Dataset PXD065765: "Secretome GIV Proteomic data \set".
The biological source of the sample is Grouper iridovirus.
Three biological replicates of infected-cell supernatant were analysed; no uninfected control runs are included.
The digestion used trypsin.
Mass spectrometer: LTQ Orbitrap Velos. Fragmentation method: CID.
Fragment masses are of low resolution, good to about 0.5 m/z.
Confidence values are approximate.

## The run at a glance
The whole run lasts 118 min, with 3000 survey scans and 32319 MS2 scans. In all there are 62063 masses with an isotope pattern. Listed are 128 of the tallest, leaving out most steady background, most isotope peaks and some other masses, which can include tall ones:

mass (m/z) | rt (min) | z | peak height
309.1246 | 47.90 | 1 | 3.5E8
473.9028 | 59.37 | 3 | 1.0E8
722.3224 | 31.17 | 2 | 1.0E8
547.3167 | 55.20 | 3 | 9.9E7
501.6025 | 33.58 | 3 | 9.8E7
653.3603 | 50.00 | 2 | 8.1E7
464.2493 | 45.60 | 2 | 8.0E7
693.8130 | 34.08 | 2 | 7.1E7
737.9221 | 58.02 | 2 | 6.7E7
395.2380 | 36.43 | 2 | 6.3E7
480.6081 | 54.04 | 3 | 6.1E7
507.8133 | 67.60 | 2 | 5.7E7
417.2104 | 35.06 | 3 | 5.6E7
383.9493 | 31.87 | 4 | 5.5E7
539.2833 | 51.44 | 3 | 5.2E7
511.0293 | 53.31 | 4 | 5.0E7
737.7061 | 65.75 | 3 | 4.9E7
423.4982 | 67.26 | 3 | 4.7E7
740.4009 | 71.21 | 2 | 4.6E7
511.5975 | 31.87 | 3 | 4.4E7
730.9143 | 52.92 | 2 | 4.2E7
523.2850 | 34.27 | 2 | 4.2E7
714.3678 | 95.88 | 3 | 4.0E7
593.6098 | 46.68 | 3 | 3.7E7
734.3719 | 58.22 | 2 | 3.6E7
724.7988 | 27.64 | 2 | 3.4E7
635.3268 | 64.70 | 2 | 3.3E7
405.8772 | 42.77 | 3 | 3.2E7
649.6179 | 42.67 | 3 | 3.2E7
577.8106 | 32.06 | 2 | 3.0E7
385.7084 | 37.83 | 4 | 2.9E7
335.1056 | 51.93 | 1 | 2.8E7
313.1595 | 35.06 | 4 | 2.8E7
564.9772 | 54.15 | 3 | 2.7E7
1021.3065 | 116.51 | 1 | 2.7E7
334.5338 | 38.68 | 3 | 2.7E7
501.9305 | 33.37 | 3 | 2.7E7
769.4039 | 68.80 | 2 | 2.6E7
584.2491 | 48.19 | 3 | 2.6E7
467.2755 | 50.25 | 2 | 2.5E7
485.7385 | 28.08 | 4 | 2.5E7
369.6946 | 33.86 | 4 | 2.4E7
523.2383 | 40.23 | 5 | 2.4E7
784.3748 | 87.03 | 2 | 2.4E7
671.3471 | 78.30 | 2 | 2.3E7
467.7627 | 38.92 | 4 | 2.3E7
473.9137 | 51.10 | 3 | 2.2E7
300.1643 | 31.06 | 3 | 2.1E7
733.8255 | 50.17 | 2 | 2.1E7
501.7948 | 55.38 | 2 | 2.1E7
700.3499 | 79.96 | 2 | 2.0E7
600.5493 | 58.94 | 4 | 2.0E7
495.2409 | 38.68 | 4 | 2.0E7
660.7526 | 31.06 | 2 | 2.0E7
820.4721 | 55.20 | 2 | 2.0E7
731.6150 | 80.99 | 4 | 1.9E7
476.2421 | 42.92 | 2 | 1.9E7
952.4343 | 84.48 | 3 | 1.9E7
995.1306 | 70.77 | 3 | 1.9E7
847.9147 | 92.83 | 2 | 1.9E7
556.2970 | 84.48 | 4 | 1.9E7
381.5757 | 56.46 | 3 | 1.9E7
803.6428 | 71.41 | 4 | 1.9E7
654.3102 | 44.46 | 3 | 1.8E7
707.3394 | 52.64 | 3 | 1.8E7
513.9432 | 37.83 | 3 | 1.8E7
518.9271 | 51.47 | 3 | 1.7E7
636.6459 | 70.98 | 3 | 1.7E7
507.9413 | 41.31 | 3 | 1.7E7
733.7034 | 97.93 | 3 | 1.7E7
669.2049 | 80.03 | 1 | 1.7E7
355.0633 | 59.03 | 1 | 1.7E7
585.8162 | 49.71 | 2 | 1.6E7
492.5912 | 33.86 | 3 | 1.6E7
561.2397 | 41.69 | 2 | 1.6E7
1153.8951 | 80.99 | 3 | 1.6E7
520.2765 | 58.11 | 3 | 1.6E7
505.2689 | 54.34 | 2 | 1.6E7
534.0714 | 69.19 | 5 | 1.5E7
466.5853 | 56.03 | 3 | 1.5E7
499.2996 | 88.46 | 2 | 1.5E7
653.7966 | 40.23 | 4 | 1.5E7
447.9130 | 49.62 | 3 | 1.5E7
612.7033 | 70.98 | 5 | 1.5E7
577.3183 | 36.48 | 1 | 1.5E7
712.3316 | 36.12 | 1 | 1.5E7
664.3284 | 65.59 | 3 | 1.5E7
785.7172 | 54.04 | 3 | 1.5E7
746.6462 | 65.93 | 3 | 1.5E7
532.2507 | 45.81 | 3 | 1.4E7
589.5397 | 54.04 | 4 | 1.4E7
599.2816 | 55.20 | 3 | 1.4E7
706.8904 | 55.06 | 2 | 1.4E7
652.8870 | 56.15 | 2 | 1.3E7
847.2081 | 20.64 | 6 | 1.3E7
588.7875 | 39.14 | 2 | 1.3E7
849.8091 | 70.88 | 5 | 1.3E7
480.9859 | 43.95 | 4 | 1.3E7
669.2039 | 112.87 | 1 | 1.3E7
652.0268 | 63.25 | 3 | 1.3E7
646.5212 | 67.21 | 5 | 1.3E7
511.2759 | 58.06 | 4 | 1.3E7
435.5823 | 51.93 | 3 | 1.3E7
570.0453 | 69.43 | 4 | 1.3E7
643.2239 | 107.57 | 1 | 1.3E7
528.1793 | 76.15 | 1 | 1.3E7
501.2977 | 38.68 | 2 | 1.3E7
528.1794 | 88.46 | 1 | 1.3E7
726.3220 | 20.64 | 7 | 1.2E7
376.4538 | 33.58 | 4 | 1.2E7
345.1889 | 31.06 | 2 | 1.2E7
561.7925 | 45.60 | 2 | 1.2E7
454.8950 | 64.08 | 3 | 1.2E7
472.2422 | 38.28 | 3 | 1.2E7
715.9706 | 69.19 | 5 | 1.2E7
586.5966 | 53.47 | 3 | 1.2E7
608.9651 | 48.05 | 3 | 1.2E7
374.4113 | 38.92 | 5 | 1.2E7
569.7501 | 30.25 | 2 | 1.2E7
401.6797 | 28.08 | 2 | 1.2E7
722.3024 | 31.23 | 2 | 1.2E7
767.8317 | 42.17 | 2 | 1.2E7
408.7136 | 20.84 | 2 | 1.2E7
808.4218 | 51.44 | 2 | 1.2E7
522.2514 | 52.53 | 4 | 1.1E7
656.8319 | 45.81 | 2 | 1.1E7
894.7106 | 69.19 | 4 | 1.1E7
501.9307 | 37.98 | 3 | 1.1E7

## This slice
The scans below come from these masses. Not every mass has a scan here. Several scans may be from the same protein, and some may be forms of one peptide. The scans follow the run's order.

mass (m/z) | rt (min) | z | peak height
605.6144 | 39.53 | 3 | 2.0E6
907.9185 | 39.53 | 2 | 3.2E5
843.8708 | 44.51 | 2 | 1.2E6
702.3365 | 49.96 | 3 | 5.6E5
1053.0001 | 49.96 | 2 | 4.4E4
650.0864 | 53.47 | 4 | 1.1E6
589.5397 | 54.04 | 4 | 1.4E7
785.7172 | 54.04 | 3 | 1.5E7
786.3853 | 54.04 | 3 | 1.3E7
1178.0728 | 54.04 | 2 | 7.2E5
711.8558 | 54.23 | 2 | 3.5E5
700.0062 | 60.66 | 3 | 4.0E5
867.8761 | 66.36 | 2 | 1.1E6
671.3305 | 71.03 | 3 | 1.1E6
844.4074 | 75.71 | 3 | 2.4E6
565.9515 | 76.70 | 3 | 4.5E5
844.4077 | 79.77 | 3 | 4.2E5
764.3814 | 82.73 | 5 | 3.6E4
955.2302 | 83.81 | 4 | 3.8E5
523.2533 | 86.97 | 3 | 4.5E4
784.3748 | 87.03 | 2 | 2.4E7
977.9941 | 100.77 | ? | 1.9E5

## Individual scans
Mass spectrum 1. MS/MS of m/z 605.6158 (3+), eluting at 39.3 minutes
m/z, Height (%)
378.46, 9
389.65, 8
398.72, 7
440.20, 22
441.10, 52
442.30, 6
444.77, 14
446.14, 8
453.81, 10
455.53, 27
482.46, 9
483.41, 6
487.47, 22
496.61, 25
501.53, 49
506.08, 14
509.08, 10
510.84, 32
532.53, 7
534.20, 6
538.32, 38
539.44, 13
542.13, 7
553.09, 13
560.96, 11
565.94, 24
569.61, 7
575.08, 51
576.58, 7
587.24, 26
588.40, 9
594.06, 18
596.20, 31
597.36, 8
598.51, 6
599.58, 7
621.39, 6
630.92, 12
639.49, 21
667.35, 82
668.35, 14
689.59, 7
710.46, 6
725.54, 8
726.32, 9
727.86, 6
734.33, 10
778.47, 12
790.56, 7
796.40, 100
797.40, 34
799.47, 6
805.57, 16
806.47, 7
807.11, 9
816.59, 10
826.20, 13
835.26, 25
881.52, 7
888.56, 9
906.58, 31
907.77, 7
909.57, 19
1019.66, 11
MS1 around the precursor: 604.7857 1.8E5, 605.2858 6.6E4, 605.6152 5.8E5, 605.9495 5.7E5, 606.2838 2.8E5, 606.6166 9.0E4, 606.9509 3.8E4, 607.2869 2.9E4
Peak identities: [(398.72, "y6++"), (453.81, "b8++"), (455.53, "y7++"), (501.53, "b9-H2O++"), (506.08, "y8++"), (538.32, "y4+"), (539.44, "y4+ isotope"), (565.94, "b10-H2O++"), (575.08, "b10++"), (639.49, "b11++"), (667.35, "y5+"), (668.35, "y5+ isotope"), (710.46, "b12-H2O++"), (734.33, "b6+"), (790.56, "b13-H2O++"), (796.40, "y6+"), (797.40, "y6+ isotope"), (799.47, "b13++"), (805.57, "b7+"), (806.47, "b7+ isotope"), (807.11, "y13-H2O++"), (826.20, "b14-H2O++"), (835.26, "b14++"), (888.56, "b8-H2O+"), (906.58, "b8+"), (907.77, "b8+ isotope"), (909.57, "y7+"), (1019.66, "b9+")]
Peptide matches:
1. LAKEYEATLEEC[Carbamidomethyl]C[Carbamidomethyl]AK	0.99
From: Albumin (ALB, P02769, Bos taurus), a common contaminant

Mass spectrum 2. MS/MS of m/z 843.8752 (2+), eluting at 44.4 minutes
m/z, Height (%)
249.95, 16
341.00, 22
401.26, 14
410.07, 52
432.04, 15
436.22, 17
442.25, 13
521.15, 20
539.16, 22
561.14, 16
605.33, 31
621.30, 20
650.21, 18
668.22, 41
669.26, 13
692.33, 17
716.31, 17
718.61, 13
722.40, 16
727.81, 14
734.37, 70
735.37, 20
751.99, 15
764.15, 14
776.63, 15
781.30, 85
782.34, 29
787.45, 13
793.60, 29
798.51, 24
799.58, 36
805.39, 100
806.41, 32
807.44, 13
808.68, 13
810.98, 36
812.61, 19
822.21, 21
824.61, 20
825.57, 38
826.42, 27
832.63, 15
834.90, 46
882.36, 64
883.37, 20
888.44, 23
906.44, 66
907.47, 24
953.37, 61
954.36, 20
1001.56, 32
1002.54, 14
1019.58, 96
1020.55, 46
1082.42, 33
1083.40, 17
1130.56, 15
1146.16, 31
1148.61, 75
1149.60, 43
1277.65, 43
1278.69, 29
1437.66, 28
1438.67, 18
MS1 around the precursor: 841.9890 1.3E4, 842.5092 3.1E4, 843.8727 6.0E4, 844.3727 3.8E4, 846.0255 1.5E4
Against scan 1, this peptide measures about 128.09 Da lighter. The peaks in common include scan 1's b6+, b7+, b8+, b9+ and b13++. Shifted by that mass: that scan's y4+ to 410.07 (y3+ here), y5+ to 539.16 (y4+ here), y6+ to 668.22 (y5+ here), y7+ to 781.30 (y6+ here).
Peak identities: [(249.95, "y2+"), (410.07, "y3+"), (442.25, "b4+"), (521.15, "y4-H2O+"), (539.16, "y4+"), (605.33, "b5+"), (650.21, "y5-H2O+"), (668.22, "y5+"), (669.26, "y5+ isotope"), (716.31, "b6-H2O+"), (734.37, "b6+"), (735.37, "b6+ isotope"), (751.99, "y12++"), (781.30, "y6+"), (782.34, "y6+ isotope"), (787.45, "b7-H2O+ or y13++"), (799.58, "b13++"), (805.39, "b7+"), (806.41, "b7+ isotope"), (834.90, "precursor-H2O++"), (882.36, "y7+"), (883.37, "y7+ isotope"), (888.44, "b8-H2O+"), (906.44, "b8+"), (907.47, "b8+ isotope"), (953.37, "y8+"), (954.36, "y8+ isotope"), (1001.56, "b9-H2O+"), (1019.58, "b9+"), (1020.55, "b9+ isotope"), (1082.42, "y9+"), (1083.40, "y9+ isotope"), (1130.56, "b10-H2O+"), (1148.61, "b10+"), (1149.60, "b10+ isotope"), (1277.65, "b11+"), (1278.69, "b11+ isotope"), (1437.66, "b12+"), (1438.67, "b12+ isotope")]
Peptide matches:
1. LAKEYEATLEEC[Carbamidomethyl]C[Carbamidomethyl]A	0.99
From: Albumin (ALB, P02769, Bos taurus), a common contaminant

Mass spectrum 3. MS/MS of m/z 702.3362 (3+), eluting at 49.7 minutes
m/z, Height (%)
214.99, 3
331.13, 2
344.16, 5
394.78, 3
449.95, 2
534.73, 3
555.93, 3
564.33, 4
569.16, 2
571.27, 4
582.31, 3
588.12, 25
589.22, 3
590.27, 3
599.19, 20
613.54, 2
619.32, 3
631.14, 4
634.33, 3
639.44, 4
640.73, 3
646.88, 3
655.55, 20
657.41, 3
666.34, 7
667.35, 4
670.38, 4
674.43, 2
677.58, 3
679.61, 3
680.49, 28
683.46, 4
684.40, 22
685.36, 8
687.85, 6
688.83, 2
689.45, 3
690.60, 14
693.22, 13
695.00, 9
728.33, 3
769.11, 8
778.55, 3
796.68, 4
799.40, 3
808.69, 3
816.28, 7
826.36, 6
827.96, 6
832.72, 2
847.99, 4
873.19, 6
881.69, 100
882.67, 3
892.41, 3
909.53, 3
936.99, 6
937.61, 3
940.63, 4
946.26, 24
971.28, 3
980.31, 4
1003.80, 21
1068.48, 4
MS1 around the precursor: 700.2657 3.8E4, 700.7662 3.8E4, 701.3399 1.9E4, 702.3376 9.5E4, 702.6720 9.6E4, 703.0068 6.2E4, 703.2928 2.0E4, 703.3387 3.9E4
Peak identities: [(344.16, "b3+"), (534.73, "y8++"), (588.12, "y14+++"), (599.19, "y9++"), (655.55, "y10++"), (683.46, "b6+"), (769.11, "y12++ or b13-H2O++"), (826.36, "y6+"), (881.69, "y14++"), (909.53, "b8+"), (946.26, "y15++"), (1003.80, "y16++"), (1068.48, "y8+")]
Peptide matches:
1. VDEPQNLIKQNC[Carbamidomethyl]DQFEK	0.99
From: Albumin (ALB, P02769, Bos taurus), a common contaminant

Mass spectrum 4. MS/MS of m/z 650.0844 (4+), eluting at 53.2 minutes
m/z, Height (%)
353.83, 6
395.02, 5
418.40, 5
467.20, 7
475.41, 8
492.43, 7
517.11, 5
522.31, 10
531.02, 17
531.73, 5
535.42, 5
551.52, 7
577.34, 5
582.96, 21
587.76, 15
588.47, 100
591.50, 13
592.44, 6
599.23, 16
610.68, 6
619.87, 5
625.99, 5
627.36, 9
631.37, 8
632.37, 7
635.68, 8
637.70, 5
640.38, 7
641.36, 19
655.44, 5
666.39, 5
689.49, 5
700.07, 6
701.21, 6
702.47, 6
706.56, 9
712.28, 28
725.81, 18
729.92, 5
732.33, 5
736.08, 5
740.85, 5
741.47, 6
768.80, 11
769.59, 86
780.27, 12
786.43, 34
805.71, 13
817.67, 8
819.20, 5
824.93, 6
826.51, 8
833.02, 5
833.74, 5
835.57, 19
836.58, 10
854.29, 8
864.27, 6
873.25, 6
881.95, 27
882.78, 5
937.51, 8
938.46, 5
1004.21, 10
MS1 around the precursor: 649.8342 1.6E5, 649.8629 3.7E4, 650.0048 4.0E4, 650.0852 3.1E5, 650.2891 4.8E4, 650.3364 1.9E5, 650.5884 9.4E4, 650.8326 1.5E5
Peak identities: [(492.43, "b4+"), (531.02, "b9++"), (551.52, "y4+"), (587.76, "b10++"), (591.50, "b5+"), (592.44, "b5+ isotope"), (635.68, "b11-H2O++"), (666.39, "y5+"), (689.49, "b6-NH3+"), (706.56, "b6+"), (712.28, "y11++"), (769.59, "y12++"), (786.43, "y19+++"), (826.51, "y6+"), (833.74, "y13++"), (835.57, "b7+"), (836.58, "b7+ isotope"), (881.95, "y14++"), (1004.21, "y16++")]
Peptide matches:
1. LKHLVDEPQNLIKQN[Deamidated]C[Carbamidomethyl]DQFEK	0.45
2. LKHLVDEPQNLIKQ[Deamidated]NC[Carbamidomethyl]DQFEK	0.35
3. LKHLVDEPQN[Deamidated]LIKQNC[Carbamidomethyl]DQFEK	0.05
4. LKHLVDEPQNLIKQNC[Carbamidomethyl]DQFEK at M+1	0.05
From: Albumin (ALB, P02769, Bos taurus), a common contaminant

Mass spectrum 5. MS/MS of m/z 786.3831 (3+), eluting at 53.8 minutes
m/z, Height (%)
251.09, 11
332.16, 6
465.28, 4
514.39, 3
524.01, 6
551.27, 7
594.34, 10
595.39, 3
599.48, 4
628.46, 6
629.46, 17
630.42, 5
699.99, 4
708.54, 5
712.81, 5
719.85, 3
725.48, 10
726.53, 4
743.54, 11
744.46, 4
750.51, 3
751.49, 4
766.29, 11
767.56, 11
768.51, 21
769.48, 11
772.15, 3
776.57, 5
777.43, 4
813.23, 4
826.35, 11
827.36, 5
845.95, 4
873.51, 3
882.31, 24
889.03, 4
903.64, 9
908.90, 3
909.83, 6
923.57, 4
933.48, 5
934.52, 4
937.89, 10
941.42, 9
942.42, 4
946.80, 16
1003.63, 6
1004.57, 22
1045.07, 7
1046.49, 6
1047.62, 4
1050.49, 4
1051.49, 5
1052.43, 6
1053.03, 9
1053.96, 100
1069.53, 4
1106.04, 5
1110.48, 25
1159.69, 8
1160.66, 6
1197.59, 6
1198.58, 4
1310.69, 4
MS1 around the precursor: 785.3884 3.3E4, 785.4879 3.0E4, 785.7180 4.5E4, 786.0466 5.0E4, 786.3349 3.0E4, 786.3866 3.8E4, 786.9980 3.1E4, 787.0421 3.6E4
Peak identities: [(251.09, "b2+"), (332.16, "b3-H2O+"), (465.28, "b4+"), (551.27, "y4+"), (594.34, "b5+"), (595.39, "b5+ isotope"), (599.48, "y9++"), (766.29, "b13++"), (826.35, "y6+"), (827.36, "y6+ isotope"), (882.31, "y14++"), (937.89, "y15-H2O++"), (941.42, "y7+"), (942.42, "y7+ isotope"), (946.80, "y15++"), (1004.57, "y16++"), (1051.49, "y8-H2O+"), (1052.43, "y8-NH3+"), (1053.96, "y17++"), (1069.53, "y8+"), (1106.04, "b18++"), (1110.48, "y18++"), (1197.59, "y9+"), (1198.58, "y9+ isotope"), (1310.69, "y10+")]
Peptide matches:
1. HLVDEPQ[Deamidated]NLIKQN[Deamidated]C[Carbamidomethyl]DQFEK	0.45
2. HLVDEPQN[Deamidated]LIKQN[Deamidated]C[Carbamidomethyl]DQFEK	0.20
3. HLVDEPQ[Deamidated]NLIKQNC[Carbamidomethyl]DQ[Deamidated]FEK	0.10
4. another sequence or form	0.25
Positional isomers that this scan does not fully resolve.
From: Albumin (ALB, P02769, Bos taurus), a common contaminant, if the peptide is right

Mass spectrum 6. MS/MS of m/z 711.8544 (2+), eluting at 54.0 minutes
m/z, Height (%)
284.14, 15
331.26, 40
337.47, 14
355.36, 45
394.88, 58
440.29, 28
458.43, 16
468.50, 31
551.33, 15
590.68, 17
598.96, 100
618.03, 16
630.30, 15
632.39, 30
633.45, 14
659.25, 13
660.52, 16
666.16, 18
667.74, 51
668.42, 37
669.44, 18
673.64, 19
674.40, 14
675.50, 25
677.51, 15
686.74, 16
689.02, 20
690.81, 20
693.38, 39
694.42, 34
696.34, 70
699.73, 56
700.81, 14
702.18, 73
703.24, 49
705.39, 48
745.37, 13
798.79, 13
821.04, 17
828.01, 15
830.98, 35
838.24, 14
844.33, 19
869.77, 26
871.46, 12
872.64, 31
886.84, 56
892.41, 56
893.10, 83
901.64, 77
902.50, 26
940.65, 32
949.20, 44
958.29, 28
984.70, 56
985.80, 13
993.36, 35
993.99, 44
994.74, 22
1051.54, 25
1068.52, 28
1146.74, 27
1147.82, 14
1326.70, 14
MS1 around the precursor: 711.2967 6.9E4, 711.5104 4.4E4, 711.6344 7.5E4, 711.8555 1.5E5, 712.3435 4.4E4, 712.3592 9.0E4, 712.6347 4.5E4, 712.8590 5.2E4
Peak identities: [(337.47, "b3-H2O+"), (355.36, "b3+"), (551.33, "y4+"), (598.96, "y9++"), (872.64, "b7+"), (940.65, "y7+"), (1051.54, "y8-NH3+"), (1068.52, "y8+")]
Peptide matches:
1. LIKQNC[Carbamidomethyl]DQFEK	0.99
From: Albumin (ALB, P02769, Bos taurus), a common contaminant

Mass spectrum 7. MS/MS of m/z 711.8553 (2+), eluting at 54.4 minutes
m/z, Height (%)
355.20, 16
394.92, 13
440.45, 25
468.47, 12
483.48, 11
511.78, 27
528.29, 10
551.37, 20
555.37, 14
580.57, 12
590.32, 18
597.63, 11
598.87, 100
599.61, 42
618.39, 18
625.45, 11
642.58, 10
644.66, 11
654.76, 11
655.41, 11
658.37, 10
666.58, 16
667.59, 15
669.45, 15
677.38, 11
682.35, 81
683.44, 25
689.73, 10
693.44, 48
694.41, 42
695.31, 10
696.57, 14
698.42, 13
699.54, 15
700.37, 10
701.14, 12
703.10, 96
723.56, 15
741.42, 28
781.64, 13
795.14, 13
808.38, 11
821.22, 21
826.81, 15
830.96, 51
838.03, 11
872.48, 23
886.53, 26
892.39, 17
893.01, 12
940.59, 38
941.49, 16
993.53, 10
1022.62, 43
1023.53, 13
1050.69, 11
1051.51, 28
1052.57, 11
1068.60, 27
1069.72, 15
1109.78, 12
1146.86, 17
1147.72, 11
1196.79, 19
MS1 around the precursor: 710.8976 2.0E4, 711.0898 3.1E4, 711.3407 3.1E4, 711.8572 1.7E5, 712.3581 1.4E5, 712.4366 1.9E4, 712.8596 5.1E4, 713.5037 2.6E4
Same precursor as scan 6 and at about the same time. The peaks in common include scan 6's b7+, y4+, y7+, y8+ and y9++.
Peak identities: [(483.48, "b4+"), (551.37, "y4+"), (580.57, "b5-NH3+"), (597.63, "b5+"), (598.87, "y9++"), (666.58, "y5+"), (703.10, "precursor-H2O++"), (872.48, "b7+"), (940.59, "y7+"), (941.49, "y7+ isotope"), (1068.60, "y8+"), (1069.72, "y8+ isotope"), (1196.79, "y9+")]
Peptide matches:
1. LIKQNC[Carbamidomethyl]DQFEK	0.99
From: Albumin (ALB, P02769, Bos taurus), a common contaminant

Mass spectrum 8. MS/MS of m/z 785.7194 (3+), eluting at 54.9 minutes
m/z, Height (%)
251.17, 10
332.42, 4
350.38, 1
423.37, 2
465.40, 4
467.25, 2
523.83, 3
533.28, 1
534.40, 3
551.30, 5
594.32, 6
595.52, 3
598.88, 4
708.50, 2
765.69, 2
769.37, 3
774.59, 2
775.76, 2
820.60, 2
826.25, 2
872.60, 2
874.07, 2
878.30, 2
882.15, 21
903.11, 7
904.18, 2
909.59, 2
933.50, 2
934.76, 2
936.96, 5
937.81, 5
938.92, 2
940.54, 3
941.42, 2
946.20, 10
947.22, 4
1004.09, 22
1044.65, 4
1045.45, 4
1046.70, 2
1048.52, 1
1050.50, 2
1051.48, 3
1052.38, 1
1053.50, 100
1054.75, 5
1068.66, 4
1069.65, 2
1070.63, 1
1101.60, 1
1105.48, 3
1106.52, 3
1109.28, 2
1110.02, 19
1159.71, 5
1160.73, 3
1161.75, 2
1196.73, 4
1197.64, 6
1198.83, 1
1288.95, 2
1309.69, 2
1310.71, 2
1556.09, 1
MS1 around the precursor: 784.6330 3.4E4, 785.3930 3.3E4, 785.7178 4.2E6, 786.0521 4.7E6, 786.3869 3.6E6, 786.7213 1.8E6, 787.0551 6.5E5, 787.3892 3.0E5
Compared with scan 3, the neutral mass is about 250.15 Da heavier. The peaks in common include scan 3's y8+, y9++ and y15++. Moved by the same mass: that scan's b3+ to 594.32 (b5+ here), b6+ to 933.50 (b8+ here), b8+ to 1159.71 (b10+ here).
Peak identities: [(251.17, "b2+"), (332.42, "b3-H2O+"), (465.40, "b4+"), (523.83, "b9++"), (534.40, "y4-NH3+"), (551.30, "y4+"), (594.32, "b5+"), (598.88, "y9++"), (708.50, "b12++"), (903.11, "b15++"), (933.50, "b8+"), (940.54, "y7+"), (941.42, "y7+ isotope"), (946.20, "y15++"), (1046.70, "b9+"), (1050.50, "y8-H2O+"), (1051.48, "y8-NH3+"), (1052.38, "y8-NH3+ isotope"), (1068.66, "y8+"), (1069.65, "y8+ isotope"), (1105.48, "b18++"), (1110.02, "y18++"), (1159.71, "b10+"), (1160.73, "b10+ isotope"), (1196.73, "y9+"), (1309.69, "y10+"), (1310.71, "y10+ isotope")]
Peptide matches:
1. HLVDEPQNLIKQNC[Carbamidomethyl]DQFEK	0.99
From: Albumin (ALB, P02769, Bos taurus), a common contaminant

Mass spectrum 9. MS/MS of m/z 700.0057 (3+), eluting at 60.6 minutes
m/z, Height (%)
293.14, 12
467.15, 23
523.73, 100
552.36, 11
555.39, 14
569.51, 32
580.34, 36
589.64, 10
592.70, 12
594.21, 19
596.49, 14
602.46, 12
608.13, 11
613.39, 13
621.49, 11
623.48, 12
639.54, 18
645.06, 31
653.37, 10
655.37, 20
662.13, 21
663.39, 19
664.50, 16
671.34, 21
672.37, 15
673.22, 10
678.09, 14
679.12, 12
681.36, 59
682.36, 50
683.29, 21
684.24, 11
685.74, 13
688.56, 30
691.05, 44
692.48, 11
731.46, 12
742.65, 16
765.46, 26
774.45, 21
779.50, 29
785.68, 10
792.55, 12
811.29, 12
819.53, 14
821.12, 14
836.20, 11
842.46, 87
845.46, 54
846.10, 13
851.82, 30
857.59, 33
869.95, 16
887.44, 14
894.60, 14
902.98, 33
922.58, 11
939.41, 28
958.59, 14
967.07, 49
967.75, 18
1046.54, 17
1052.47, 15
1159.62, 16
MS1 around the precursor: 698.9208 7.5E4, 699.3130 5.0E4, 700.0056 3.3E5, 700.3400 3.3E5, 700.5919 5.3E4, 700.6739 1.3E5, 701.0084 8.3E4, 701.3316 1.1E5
Compared with scan 8, the neutral mass is about 257.14 Da lighter. Shared peaks include that scan's b5+, b9+, b9++, b10+ and b15++. Shifted by that mass, divided by the ion's charge: that scan's b12++ to 580.34 (b10++ here), y8+ to 811.29 (y6+ here), y9+ to 939.41 (y7+ here), y10+ to 1052.47 (y8+ here).
Peak identities: [(523.73, "b9++"), (569.51, "y4+"), (580.34, "b10++"), (594.21, "b5+"), (765.46, "b13++"), (811.29, "y6+"), (819.53, "b7+"), (845.46, "b14++"), (902.98, "b15++"), (939.41, "y7+"), (967.07, "b16++"), (1046.54, "b9+"), (1052.47, "y8+"), (1159.62, "b10+")]
Peptide matches:
1. HLVDEPQNLIKQNC[Carbamidomethyl]DQF	0.99
From: Albumin (ALB, P02769, Bos taurus), a common contaminant

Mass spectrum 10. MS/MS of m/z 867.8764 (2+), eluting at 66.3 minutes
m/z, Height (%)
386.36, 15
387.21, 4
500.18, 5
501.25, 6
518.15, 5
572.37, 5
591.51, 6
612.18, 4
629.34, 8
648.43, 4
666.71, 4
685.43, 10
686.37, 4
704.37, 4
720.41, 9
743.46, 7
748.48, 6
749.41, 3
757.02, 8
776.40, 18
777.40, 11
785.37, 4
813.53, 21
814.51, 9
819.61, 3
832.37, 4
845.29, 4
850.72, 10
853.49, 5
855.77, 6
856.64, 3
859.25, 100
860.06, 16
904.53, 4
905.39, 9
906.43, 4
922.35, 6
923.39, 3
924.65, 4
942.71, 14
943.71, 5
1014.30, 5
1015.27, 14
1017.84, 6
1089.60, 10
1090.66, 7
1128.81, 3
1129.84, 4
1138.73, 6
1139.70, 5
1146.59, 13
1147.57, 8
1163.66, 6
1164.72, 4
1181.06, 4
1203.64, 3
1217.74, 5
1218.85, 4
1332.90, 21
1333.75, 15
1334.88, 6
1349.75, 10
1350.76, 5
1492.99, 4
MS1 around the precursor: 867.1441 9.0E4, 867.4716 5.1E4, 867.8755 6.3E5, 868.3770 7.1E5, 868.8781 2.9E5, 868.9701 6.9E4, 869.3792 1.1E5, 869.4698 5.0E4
Peak identities: [(386.36, "y3+"), (387.21, "y3+ isotope"), (501.25, "b4-NH3+"), (572.37, "y5+"), (629.34, "b5-NH3+"), (685.43, "y6+"), (686.37, "y6+ isotope"), (757.02, "b12++"), (776.40, "b6-NH3+"), (777.40, "b6-NH3+ isotope"), (813.53, "y7+"), (814.51, "y7+ isotope"), (859.25, "precursor-H2O++"), (904.53, "b7-H2O+"), (905.39, "b7-NH3+"), (906.43, "b7-NH3+ isotope"), (922.35, "b7+"), (923.39, "b7+ isotope"), (924.65, "y8-H2O+"), (942.71, "y8+"), (943.71, "y8+ isotope"), (1089.60, "y9+"), (1090.66, "y9+ isotope"), (1146.59, "b9-NH3+"), (1147.57, "b9-NH3+ isotope"), (1163.66, "b9+"), (1164.72, "b9+ isotope"), (1203.64, "b10-NH3+"), (1217.74, "y10+"), (1218.85, "y10+ isotope"), (1332.90, "y11+"), (1333.75, "y11+ isotope"), (1349.75, "b11+"), (1350.76, "b11+ isotope")]
Peptide matches:
1. QNC[Carbamidomethyl]DQFEKLGEYGF	0.99
From: Albumin (ALB, P02769, Bos taurus), a common contaminant

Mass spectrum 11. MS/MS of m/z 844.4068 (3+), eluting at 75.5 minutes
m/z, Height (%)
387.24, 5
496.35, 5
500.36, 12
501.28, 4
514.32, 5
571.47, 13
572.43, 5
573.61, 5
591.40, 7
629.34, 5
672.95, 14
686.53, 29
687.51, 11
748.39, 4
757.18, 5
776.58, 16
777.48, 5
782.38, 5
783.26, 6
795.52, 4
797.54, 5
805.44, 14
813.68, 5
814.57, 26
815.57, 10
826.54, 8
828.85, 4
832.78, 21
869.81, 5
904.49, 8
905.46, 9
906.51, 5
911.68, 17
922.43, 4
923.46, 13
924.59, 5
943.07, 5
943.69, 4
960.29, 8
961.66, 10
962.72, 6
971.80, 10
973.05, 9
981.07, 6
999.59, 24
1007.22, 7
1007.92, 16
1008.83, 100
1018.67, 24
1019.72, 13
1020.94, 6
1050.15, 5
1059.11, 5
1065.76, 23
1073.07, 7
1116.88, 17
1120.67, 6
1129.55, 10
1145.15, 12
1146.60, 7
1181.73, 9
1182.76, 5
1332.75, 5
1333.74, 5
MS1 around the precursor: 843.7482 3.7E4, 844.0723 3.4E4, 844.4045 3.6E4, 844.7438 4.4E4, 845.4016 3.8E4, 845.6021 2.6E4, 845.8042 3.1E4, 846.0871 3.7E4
Peak identities: [(387.24, "y3+"), (500.36, "y4+"), (571.47, "y5+"), (572.43, "y5+ isotope"), (591.40, "y10++"), (686.53, "y6+"), (687.51, "y6+ isotope"), (776.58, "b13-H2O++"), (797.54, "y7-NH3+"), (814.57, "y7+"), (815.57, "y7+ isotope"), (904.49, "b7-H2O+"), (905.46, "b7-NH3+"), (906.51, "b7-NH3+ isotope"), (922.43, "b7+"), (943.07, "y16++"), (961.66, "y8+"), (962.72, "y8+ isotope"), (1018.67, "y9+"), (1019.72, "y9+ isotope"), (1146.60, "b9-NH3+"), (1181.73, "y10+"), (1182.76, "y10+ isotope")]
Peptide matches:
1. QNC[Carbamidomethyl]DQFEKLGEYGFQN[Deamidated]ALIVR at M+1	0.25
2. QNC[Carbamidomethyl]DQFEKLGEYGFQ[Deamidated]N[Deamidated]ALIVR	0.20
3. QNC[Carbamidomethyl]DQ[Deamidated]FEKLGEYGFQN[Deamidated]ALIVR	0.05
4. another sequence or form	0.50
From: Albumin (ALB, P02769, Bos taurus), a common contaminant, if the peptide is right

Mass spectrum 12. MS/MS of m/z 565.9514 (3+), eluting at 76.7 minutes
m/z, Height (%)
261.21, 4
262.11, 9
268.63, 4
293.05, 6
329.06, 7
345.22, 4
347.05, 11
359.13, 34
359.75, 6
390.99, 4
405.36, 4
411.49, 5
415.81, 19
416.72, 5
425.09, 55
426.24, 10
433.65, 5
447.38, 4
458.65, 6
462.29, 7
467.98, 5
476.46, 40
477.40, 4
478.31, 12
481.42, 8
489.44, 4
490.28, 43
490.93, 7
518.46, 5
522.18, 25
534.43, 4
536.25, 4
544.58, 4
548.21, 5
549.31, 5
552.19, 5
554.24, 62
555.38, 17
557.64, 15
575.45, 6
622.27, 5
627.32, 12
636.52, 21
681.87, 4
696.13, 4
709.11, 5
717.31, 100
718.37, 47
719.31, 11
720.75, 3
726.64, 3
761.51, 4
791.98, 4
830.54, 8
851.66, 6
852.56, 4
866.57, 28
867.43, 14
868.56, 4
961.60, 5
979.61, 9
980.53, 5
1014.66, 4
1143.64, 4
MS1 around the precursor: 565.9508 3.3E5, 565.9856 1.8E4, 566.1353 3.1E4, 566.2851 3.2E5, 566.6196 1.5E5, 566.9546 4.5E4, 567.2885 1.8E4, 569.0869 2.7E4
Peak identities: [(262.11, "y2+"), (359.13, "y5++"), (415.81, "y6++"), (425.09, "y3+"), (426.24, "y3+ isotope"), (462.29, "b4+"), (481.42, "b9-H2O++"), (489.44, "y7++"), (490.28, "b9++"), (536.25, "y4-H2O+"), (554.24, "y4+"), (555.38, "y4+ isotope"), (575.45, "b5+"), (627.32, "b11-H2O++"), (636.52, "b11++"), (717.31, "y5+"), (718.37, "y5+ isotope"), (761.51, "b13++"), (830.54, "y6+"), (866.57, "b8+"), (867.43, "b8+ isotope"), (979.61, "b9+"), (980.53, "b9+ isotope")]
Peptide matches:
1. KDAFLGSFLYEYSR	0.99
From: Albumin (ALB, P02769, Bos taurus), a common contaminant

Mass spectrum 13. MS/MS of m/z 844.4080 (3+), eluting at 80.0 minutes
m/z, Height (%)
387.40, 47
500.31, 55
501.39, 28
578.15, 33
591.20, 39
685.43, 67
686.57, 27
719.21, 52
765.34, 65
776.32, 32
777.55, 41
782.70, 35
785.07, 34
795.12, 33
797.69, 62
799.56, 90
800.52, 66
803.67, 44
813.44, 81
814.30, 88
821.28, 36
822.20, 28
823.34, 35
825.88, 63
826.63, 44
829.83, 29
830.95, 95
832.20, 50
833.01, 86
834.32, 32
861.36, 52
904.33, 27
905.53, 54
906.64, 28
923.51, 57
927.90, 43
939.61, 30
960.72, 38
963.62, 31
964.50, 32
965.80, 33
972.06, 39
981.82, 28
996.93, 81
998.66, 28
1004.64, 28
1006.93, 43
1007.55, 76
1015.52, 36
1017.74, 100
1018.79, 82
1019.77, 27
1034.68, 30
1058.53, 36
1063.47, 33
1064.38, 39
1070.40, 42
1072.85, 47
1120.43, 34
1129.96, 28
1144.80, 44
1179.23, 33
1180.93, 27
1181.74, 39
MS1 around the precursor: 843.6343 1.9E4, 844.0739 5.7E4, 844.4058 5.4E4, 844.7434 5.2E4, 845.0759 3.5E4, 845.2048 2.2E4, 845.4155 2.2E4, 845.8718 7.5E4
Peak identities: [(387.40, "y3+"), (500.31, "y4+"), (591.20, "y10++"), (685.43, "y6+"), (686.57, "y6+ isotope"), (813.44, "y7+"), (923.51, "b15++ or b7+"), (960.72, "y8+"), (1006.93, "y17++ or b17-H2O++"), (1017.74, "y9+"), (1018.79, "y9+ isotope"), (1072.85, "b18++"), (1144.80, "y19++"), (1180.93, "y10+")]
Peptide matches:
1. QNC[Carbamidomethyl]DQ[Deamidated]FEKLGEYGFQNALIVR at M+1	0.65
2. Q[Deamidated]NC[Carbamidomethyl]DQFEKLGEYGFQNALIVR at M+1	0.20
3. another sequence or form	0.15
From: Albumin (ALB, P02769, Bos taurus), a common contaminant

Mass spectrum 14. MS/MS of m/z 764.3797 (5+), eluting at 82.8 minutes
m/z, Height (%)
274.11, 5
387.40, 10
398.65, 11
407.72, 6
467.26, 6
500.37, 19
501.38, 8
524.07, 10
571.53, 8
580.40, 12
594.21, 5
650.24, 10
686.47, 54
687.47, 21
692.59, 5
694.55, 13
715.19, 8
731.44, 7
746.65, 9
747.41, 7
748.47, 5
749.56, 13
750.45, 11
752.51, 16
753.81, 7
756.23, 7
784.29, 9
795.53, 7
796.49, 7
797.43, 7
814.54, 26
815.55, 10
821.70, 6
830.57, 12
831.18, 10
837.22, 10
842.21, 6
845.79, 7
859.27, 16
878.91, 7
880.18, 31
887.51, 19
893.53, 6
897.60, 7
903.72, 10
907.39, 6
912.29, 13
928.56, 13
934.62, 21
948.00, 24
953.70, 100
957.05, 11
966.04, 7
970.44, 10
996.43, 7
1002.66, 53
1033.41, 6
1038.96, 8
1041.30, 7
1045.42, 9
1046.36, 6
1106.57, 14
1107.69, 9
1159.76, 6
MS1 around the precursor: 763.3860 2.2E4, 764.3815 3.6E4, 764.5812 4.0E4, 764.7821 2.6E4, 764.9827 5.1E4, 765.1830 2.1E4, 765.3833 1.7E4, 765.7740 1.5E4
Peak identities: [(274.11, "y2+"), (387.40, "y3+"), (467.26, "b8++"), (500.37, "y4+"), (501.38, "y4+ isotope"), (524.07, "b9++"), (571.53, "y5+"), (580.40, "b10++"), (594.21, "b5+"), (686.47, "y6+"), (687.47, "y6+ isotope"), (694.55, "b17+++"), (814.54, "y7+"), (815.55, "y7+ isotope"), (880.18, "b22+++"), (887.51, "y22+++"), (903.72, "b15++"), (1041.30, "b17++"), (1159.76, "b10+")]
Peptide matches:
1. HLVDEPQNLIKQN[Deamidated]C[Carbamidomethyl]DQFEKLGEYGFQN[Deamidated]ALIVR	0.35
2. HLVDEPQNLIKQ[Deamidated]NC[Carbamidomethyl]DQFEKLGEYGFQN[Deamidated]ALIVR	0.30
3. HLVDEPQNLIKQNC[Carbamidomethyl]DQ[Deamidated]FEKLGEYGFQN[Deamidated]ALIVR	0.05
4. another sequence or form	0.30
Positional isomers that this scan does not fully resolve.
From: Albumin (ALB, P02769, Bos taurus), a common contaminant, if the peptide is right

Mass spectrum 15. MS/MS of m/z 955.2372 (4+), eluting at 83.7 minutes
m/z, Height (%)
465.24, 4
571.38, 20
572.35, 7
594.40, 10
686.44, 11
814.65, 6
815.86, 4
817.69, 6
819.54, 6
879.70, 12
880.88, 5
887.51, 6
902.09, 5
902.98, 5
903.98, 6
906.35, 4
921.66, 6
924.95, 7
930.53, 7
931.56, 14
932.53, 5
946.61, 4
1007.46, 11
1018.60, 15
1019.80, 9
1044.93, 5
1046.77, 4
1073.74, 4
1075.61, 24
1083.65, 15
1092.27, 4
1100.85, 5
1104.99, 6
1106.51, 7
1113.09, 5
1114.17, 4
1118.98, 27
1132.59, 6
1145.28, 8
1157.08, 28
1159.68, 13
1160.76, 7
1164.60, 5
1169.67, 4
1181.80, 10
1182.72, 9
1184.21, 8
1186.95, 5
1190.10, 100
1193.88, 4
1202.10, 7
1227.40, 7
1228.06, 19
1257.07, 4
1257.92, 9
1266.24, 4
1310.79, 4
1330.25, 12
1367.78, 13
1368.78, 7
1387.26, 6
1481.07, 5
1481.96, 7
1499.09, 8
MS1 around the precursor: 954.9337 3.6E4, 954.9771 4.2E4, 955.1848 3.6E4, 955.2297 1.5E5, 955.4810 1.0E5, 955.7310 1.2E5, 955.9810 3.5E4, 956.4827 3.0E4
Peak identities: [(465.24, "b4+"), (571.38, "y5+"), (572.35, "y5+ isotope"), (594.40, "b5+"), (686.44, "y6+"), (814.65, "y7+"), (819.54, "b7+"), (879.70, "b22+++"), (1007.46, "y17++"), (1018.60, "y9+"), (1019.80, "y9+ isotope"), (1075.61, "y27+++"), (1104.99, "b18++"), (1159.68, "b10+"), (1160.76, "b10+ isotope"), (1181.80, "y10+"), (1182.72, "y10+ isotope"), (1310.79, "y11+"), (1367.78, "y12+"), (1368.78, "y12+ isotope")]
Peptide matches:
1. HLVDEPQNLIKQNC[Carbamidomethyl]DQFEKLGEYGFQN[Deamidated]ALIVR at M+1	0.35
2. HLVDEPQNLIKQNC[Carbamidomethyl]DQ[Deamidated]FEKLGEYGFQN[Deamidated]ALIVR	0.35
3. HLVDEPQNLIKQNC[Carbamidomethyl]DQFEKLGEYGFQ[Deamidated]N[Deamidated]ALIVR	0.05
4. another sequence or form	0.25
From: Albumin (ALB, P02769, Bos taurus), a common contaminant, if the peptide is right

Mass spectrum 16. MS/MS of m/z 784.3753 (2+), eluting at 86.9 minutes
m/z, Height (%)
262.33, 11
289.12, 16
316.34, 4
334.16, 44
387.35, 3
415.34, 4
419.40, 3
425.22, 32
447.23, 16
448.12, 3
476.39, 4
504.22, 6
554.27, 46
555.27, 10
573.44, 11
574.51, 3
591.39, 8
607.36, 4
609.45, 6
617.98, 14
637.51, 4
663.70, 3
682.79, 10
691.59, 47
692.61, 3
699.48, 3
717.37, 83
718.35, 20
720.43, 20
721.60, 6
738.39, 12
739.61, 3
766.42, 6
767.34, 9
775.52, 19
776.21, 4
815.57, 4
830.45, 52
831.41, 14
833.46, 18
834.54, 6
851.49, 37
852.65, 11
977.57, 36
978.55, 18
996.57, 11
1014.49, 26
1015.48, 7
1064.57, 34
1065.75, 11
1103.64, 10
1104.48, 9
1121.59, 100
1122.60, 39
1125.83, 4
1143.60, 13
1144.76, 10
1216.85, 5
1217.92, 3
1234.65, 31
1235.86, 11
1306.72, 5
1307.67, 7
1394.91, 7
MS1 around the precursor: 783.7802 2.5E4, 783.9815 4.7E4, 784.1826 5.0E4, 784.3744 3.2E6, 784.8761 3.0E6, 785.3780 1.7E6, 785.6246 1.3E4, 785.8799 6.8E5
Compared with scan 12, this peptide measures about 128.10 Da lighter. Shared peaks include that scan's y2+, y3+, y4+, y5+ and y6+. Moved by the same mass: that scan's b4+ to 334.16 (b3+ here), b5+ to 447.23 (b4+ here), b8+ to 738.39 (b7+ here), b9+ to 851.49 (b8+ here).
Peak identities: [(262.33, "y2+"), (334.16, "b3+"), (419.40, "a4+"), (425.22, "y3+"), (447.23, "b4+"), (448.12, "b4+ isotope"), (476.39, "a5+"), (504.22, "b5+"), (554.27, "y4+"), (555.27, "y4+ isotope"), (573.44, "b6-H2O+"), (574.51, "b6-H2O+ isotope"), (591.39, "b6+"), (617.98, "y10++"), (691.59, "y11++"), (699.48, "y5-H2O+"), (717.37, "y5+"), (718.35, "y5+ isotope"), (720.43, "b7-H2O+"), (721.60, "b7-H2O+ isotope"), (738.39, "b7+"), (775.52, "precursor-H2O++"), (830.45, "y6+"), (831.41, "y6+ isotope"), (833.46, "b8-H2O+"), (834.54, "b8-H2O+ isotope"), (851.49, "b8+"), (852.65, "b8+ isotope"), (977.57, "y7+"), (978.55, "y7+ isotope"), (996.57, "b9-H2O+"), (1014.49, "b9+"), (1015.48, "b9+ isotope"), (1064.57, "y8+"), (1065.75, "y8+ isotope"), (1103.64, "y9-H2O+"), (1121.59, "y9+"), (1122.60, "y9+ isotope"), (1143.60, "b10+"), (1144.76, "b10+ isotope"), (1234.65, "y10+"), (1306.72, "b11+")]
Peptide matches:
1. DAFLGSFLYEYSR	0.99
From: Albumin (ALB, P02769, Bos taurus), a common contaminant

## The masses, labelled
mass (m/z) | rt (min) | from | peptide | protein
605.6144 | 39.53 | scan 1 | LAKEYEATLEEC[Carbamidomethyl]C[Carbamidomethyl]AK | ALB of Bos taurus, a contaminant
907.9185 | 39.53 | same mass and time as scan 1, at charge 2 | LAKEYEATLEEC[Carbamidomethyl]C[Carbamidomethyl]AK | ALB of Bos taurus, a contaminant
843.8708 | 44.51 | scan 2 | LAKEYEATLEEC[Carbamidomethyl]C[Carbamidomethyl]A | ALB of Bos taurus, a contaminant
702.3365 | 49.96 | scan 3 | VDEPQNLIKQNC[Carbamidomethyl]DQFEK | ALB of Bos taurus, a contaminant
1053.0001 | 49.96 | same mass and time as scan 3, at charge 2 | VDEPQNLIKQNC[Carbamidomethyl]DQFEK | ALB of Bos taurus, a contaminant
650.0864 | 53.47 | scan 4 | LKHLVDEPQNLIKQN[Deamidated]C[Carbamidomethyl]DQFEK (modification uncertain) | ALB of Bos taurus, a contaminant
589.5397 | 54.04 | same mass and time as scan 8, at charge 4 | HLVDEPQNLIKQNC[Carbamidomethyl]DQFEK | ALB of Bos taurus, a contaminant
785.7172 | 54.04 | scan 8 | HLVDEPQNLIKQNC[Carbamidomethyl]DQFEK | ALB of Bos taurus, a contaminant
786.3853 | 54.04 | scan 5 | HLVDEPQ[Deamidated]NLIKQN[Deamidated]C[Carbamidomethyl]DQFEK (only a guess) | ALB of Bos taurus, a contaminant, if the peptide is right
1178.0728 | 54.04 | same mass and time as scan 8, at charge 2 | HLVDEPQNLIKQNC[Carbamidomethyl]DQFEK | ALB of Bos taurus, a contaminant
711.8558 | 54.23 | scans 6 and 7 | LIKQNC[Carbamidomethyl]DQFEK | ALB of Bos taurus, a contaminant
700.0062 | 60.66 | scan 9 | HLVDEPQNLIKQNC[Carbamidomethyl]DQF | ALB of Bos taurus, a contaminant
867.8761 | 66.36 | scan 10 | QNC[Carbamidomethyl]DQFEKLGEYGF | ALB of Bos taurus, a contaminant
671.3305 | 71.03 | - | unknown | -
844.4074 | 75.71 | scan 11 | QNC[Carbamidomethyl]DQFEKLGEYGFQN[Deamidated]ALIVR at M+1 (only a guess) | ALB of Bos taurus, a contaminant, if the peptide is right
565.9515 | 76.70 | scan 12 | KDAFLGSFLYEYSR | ALB of Bos taurus, a contaminant
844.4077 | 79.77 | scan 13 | QNC[Carbamidomethyl]DQ[Deamidated]FEKLGEYGFQNALIVR at M+1 (uncertain) | ALB of Bos taurus, a contaminant
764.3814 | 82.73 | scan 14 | HLVDEPQNLIKQN[Deamidated]C[Carbamidomethyl]DQFEKLGEYGFQN[Deamidated]ALIVR (only a guess) | ALB of Bos taurus, a contaminant, if the peptide is right
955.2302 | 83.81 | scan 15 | HLVDEPQNLIKQNC[Carbamidomethyl]DQFEKLGEYGFQN[Deamidated]ALIVR at M+1 (only a guess) | ALB of Bos taurus, a contaminant, if the peptide is right
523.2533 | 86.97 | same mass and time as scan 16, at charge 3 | DAFLGSFLYEYSR | ALB of Bos taurus, a contaminant
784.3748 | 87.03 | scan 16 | DAFLGSFLYEYSR | ALB of Bos taurus, a contaminant
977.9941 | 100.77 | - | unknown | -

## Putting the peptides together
- Scans 1, 2, 3, 4, 6, 7, 8, 9, 10, 12, 13 and 16: 11 peptides of Albumin (ALB, P02769, Bos taurus), a common contaminant. These scans cover residues 346-359, 372-386 and 400-433 of its 607 residues. Scans 5, 11, 14 and 15 may belong here too.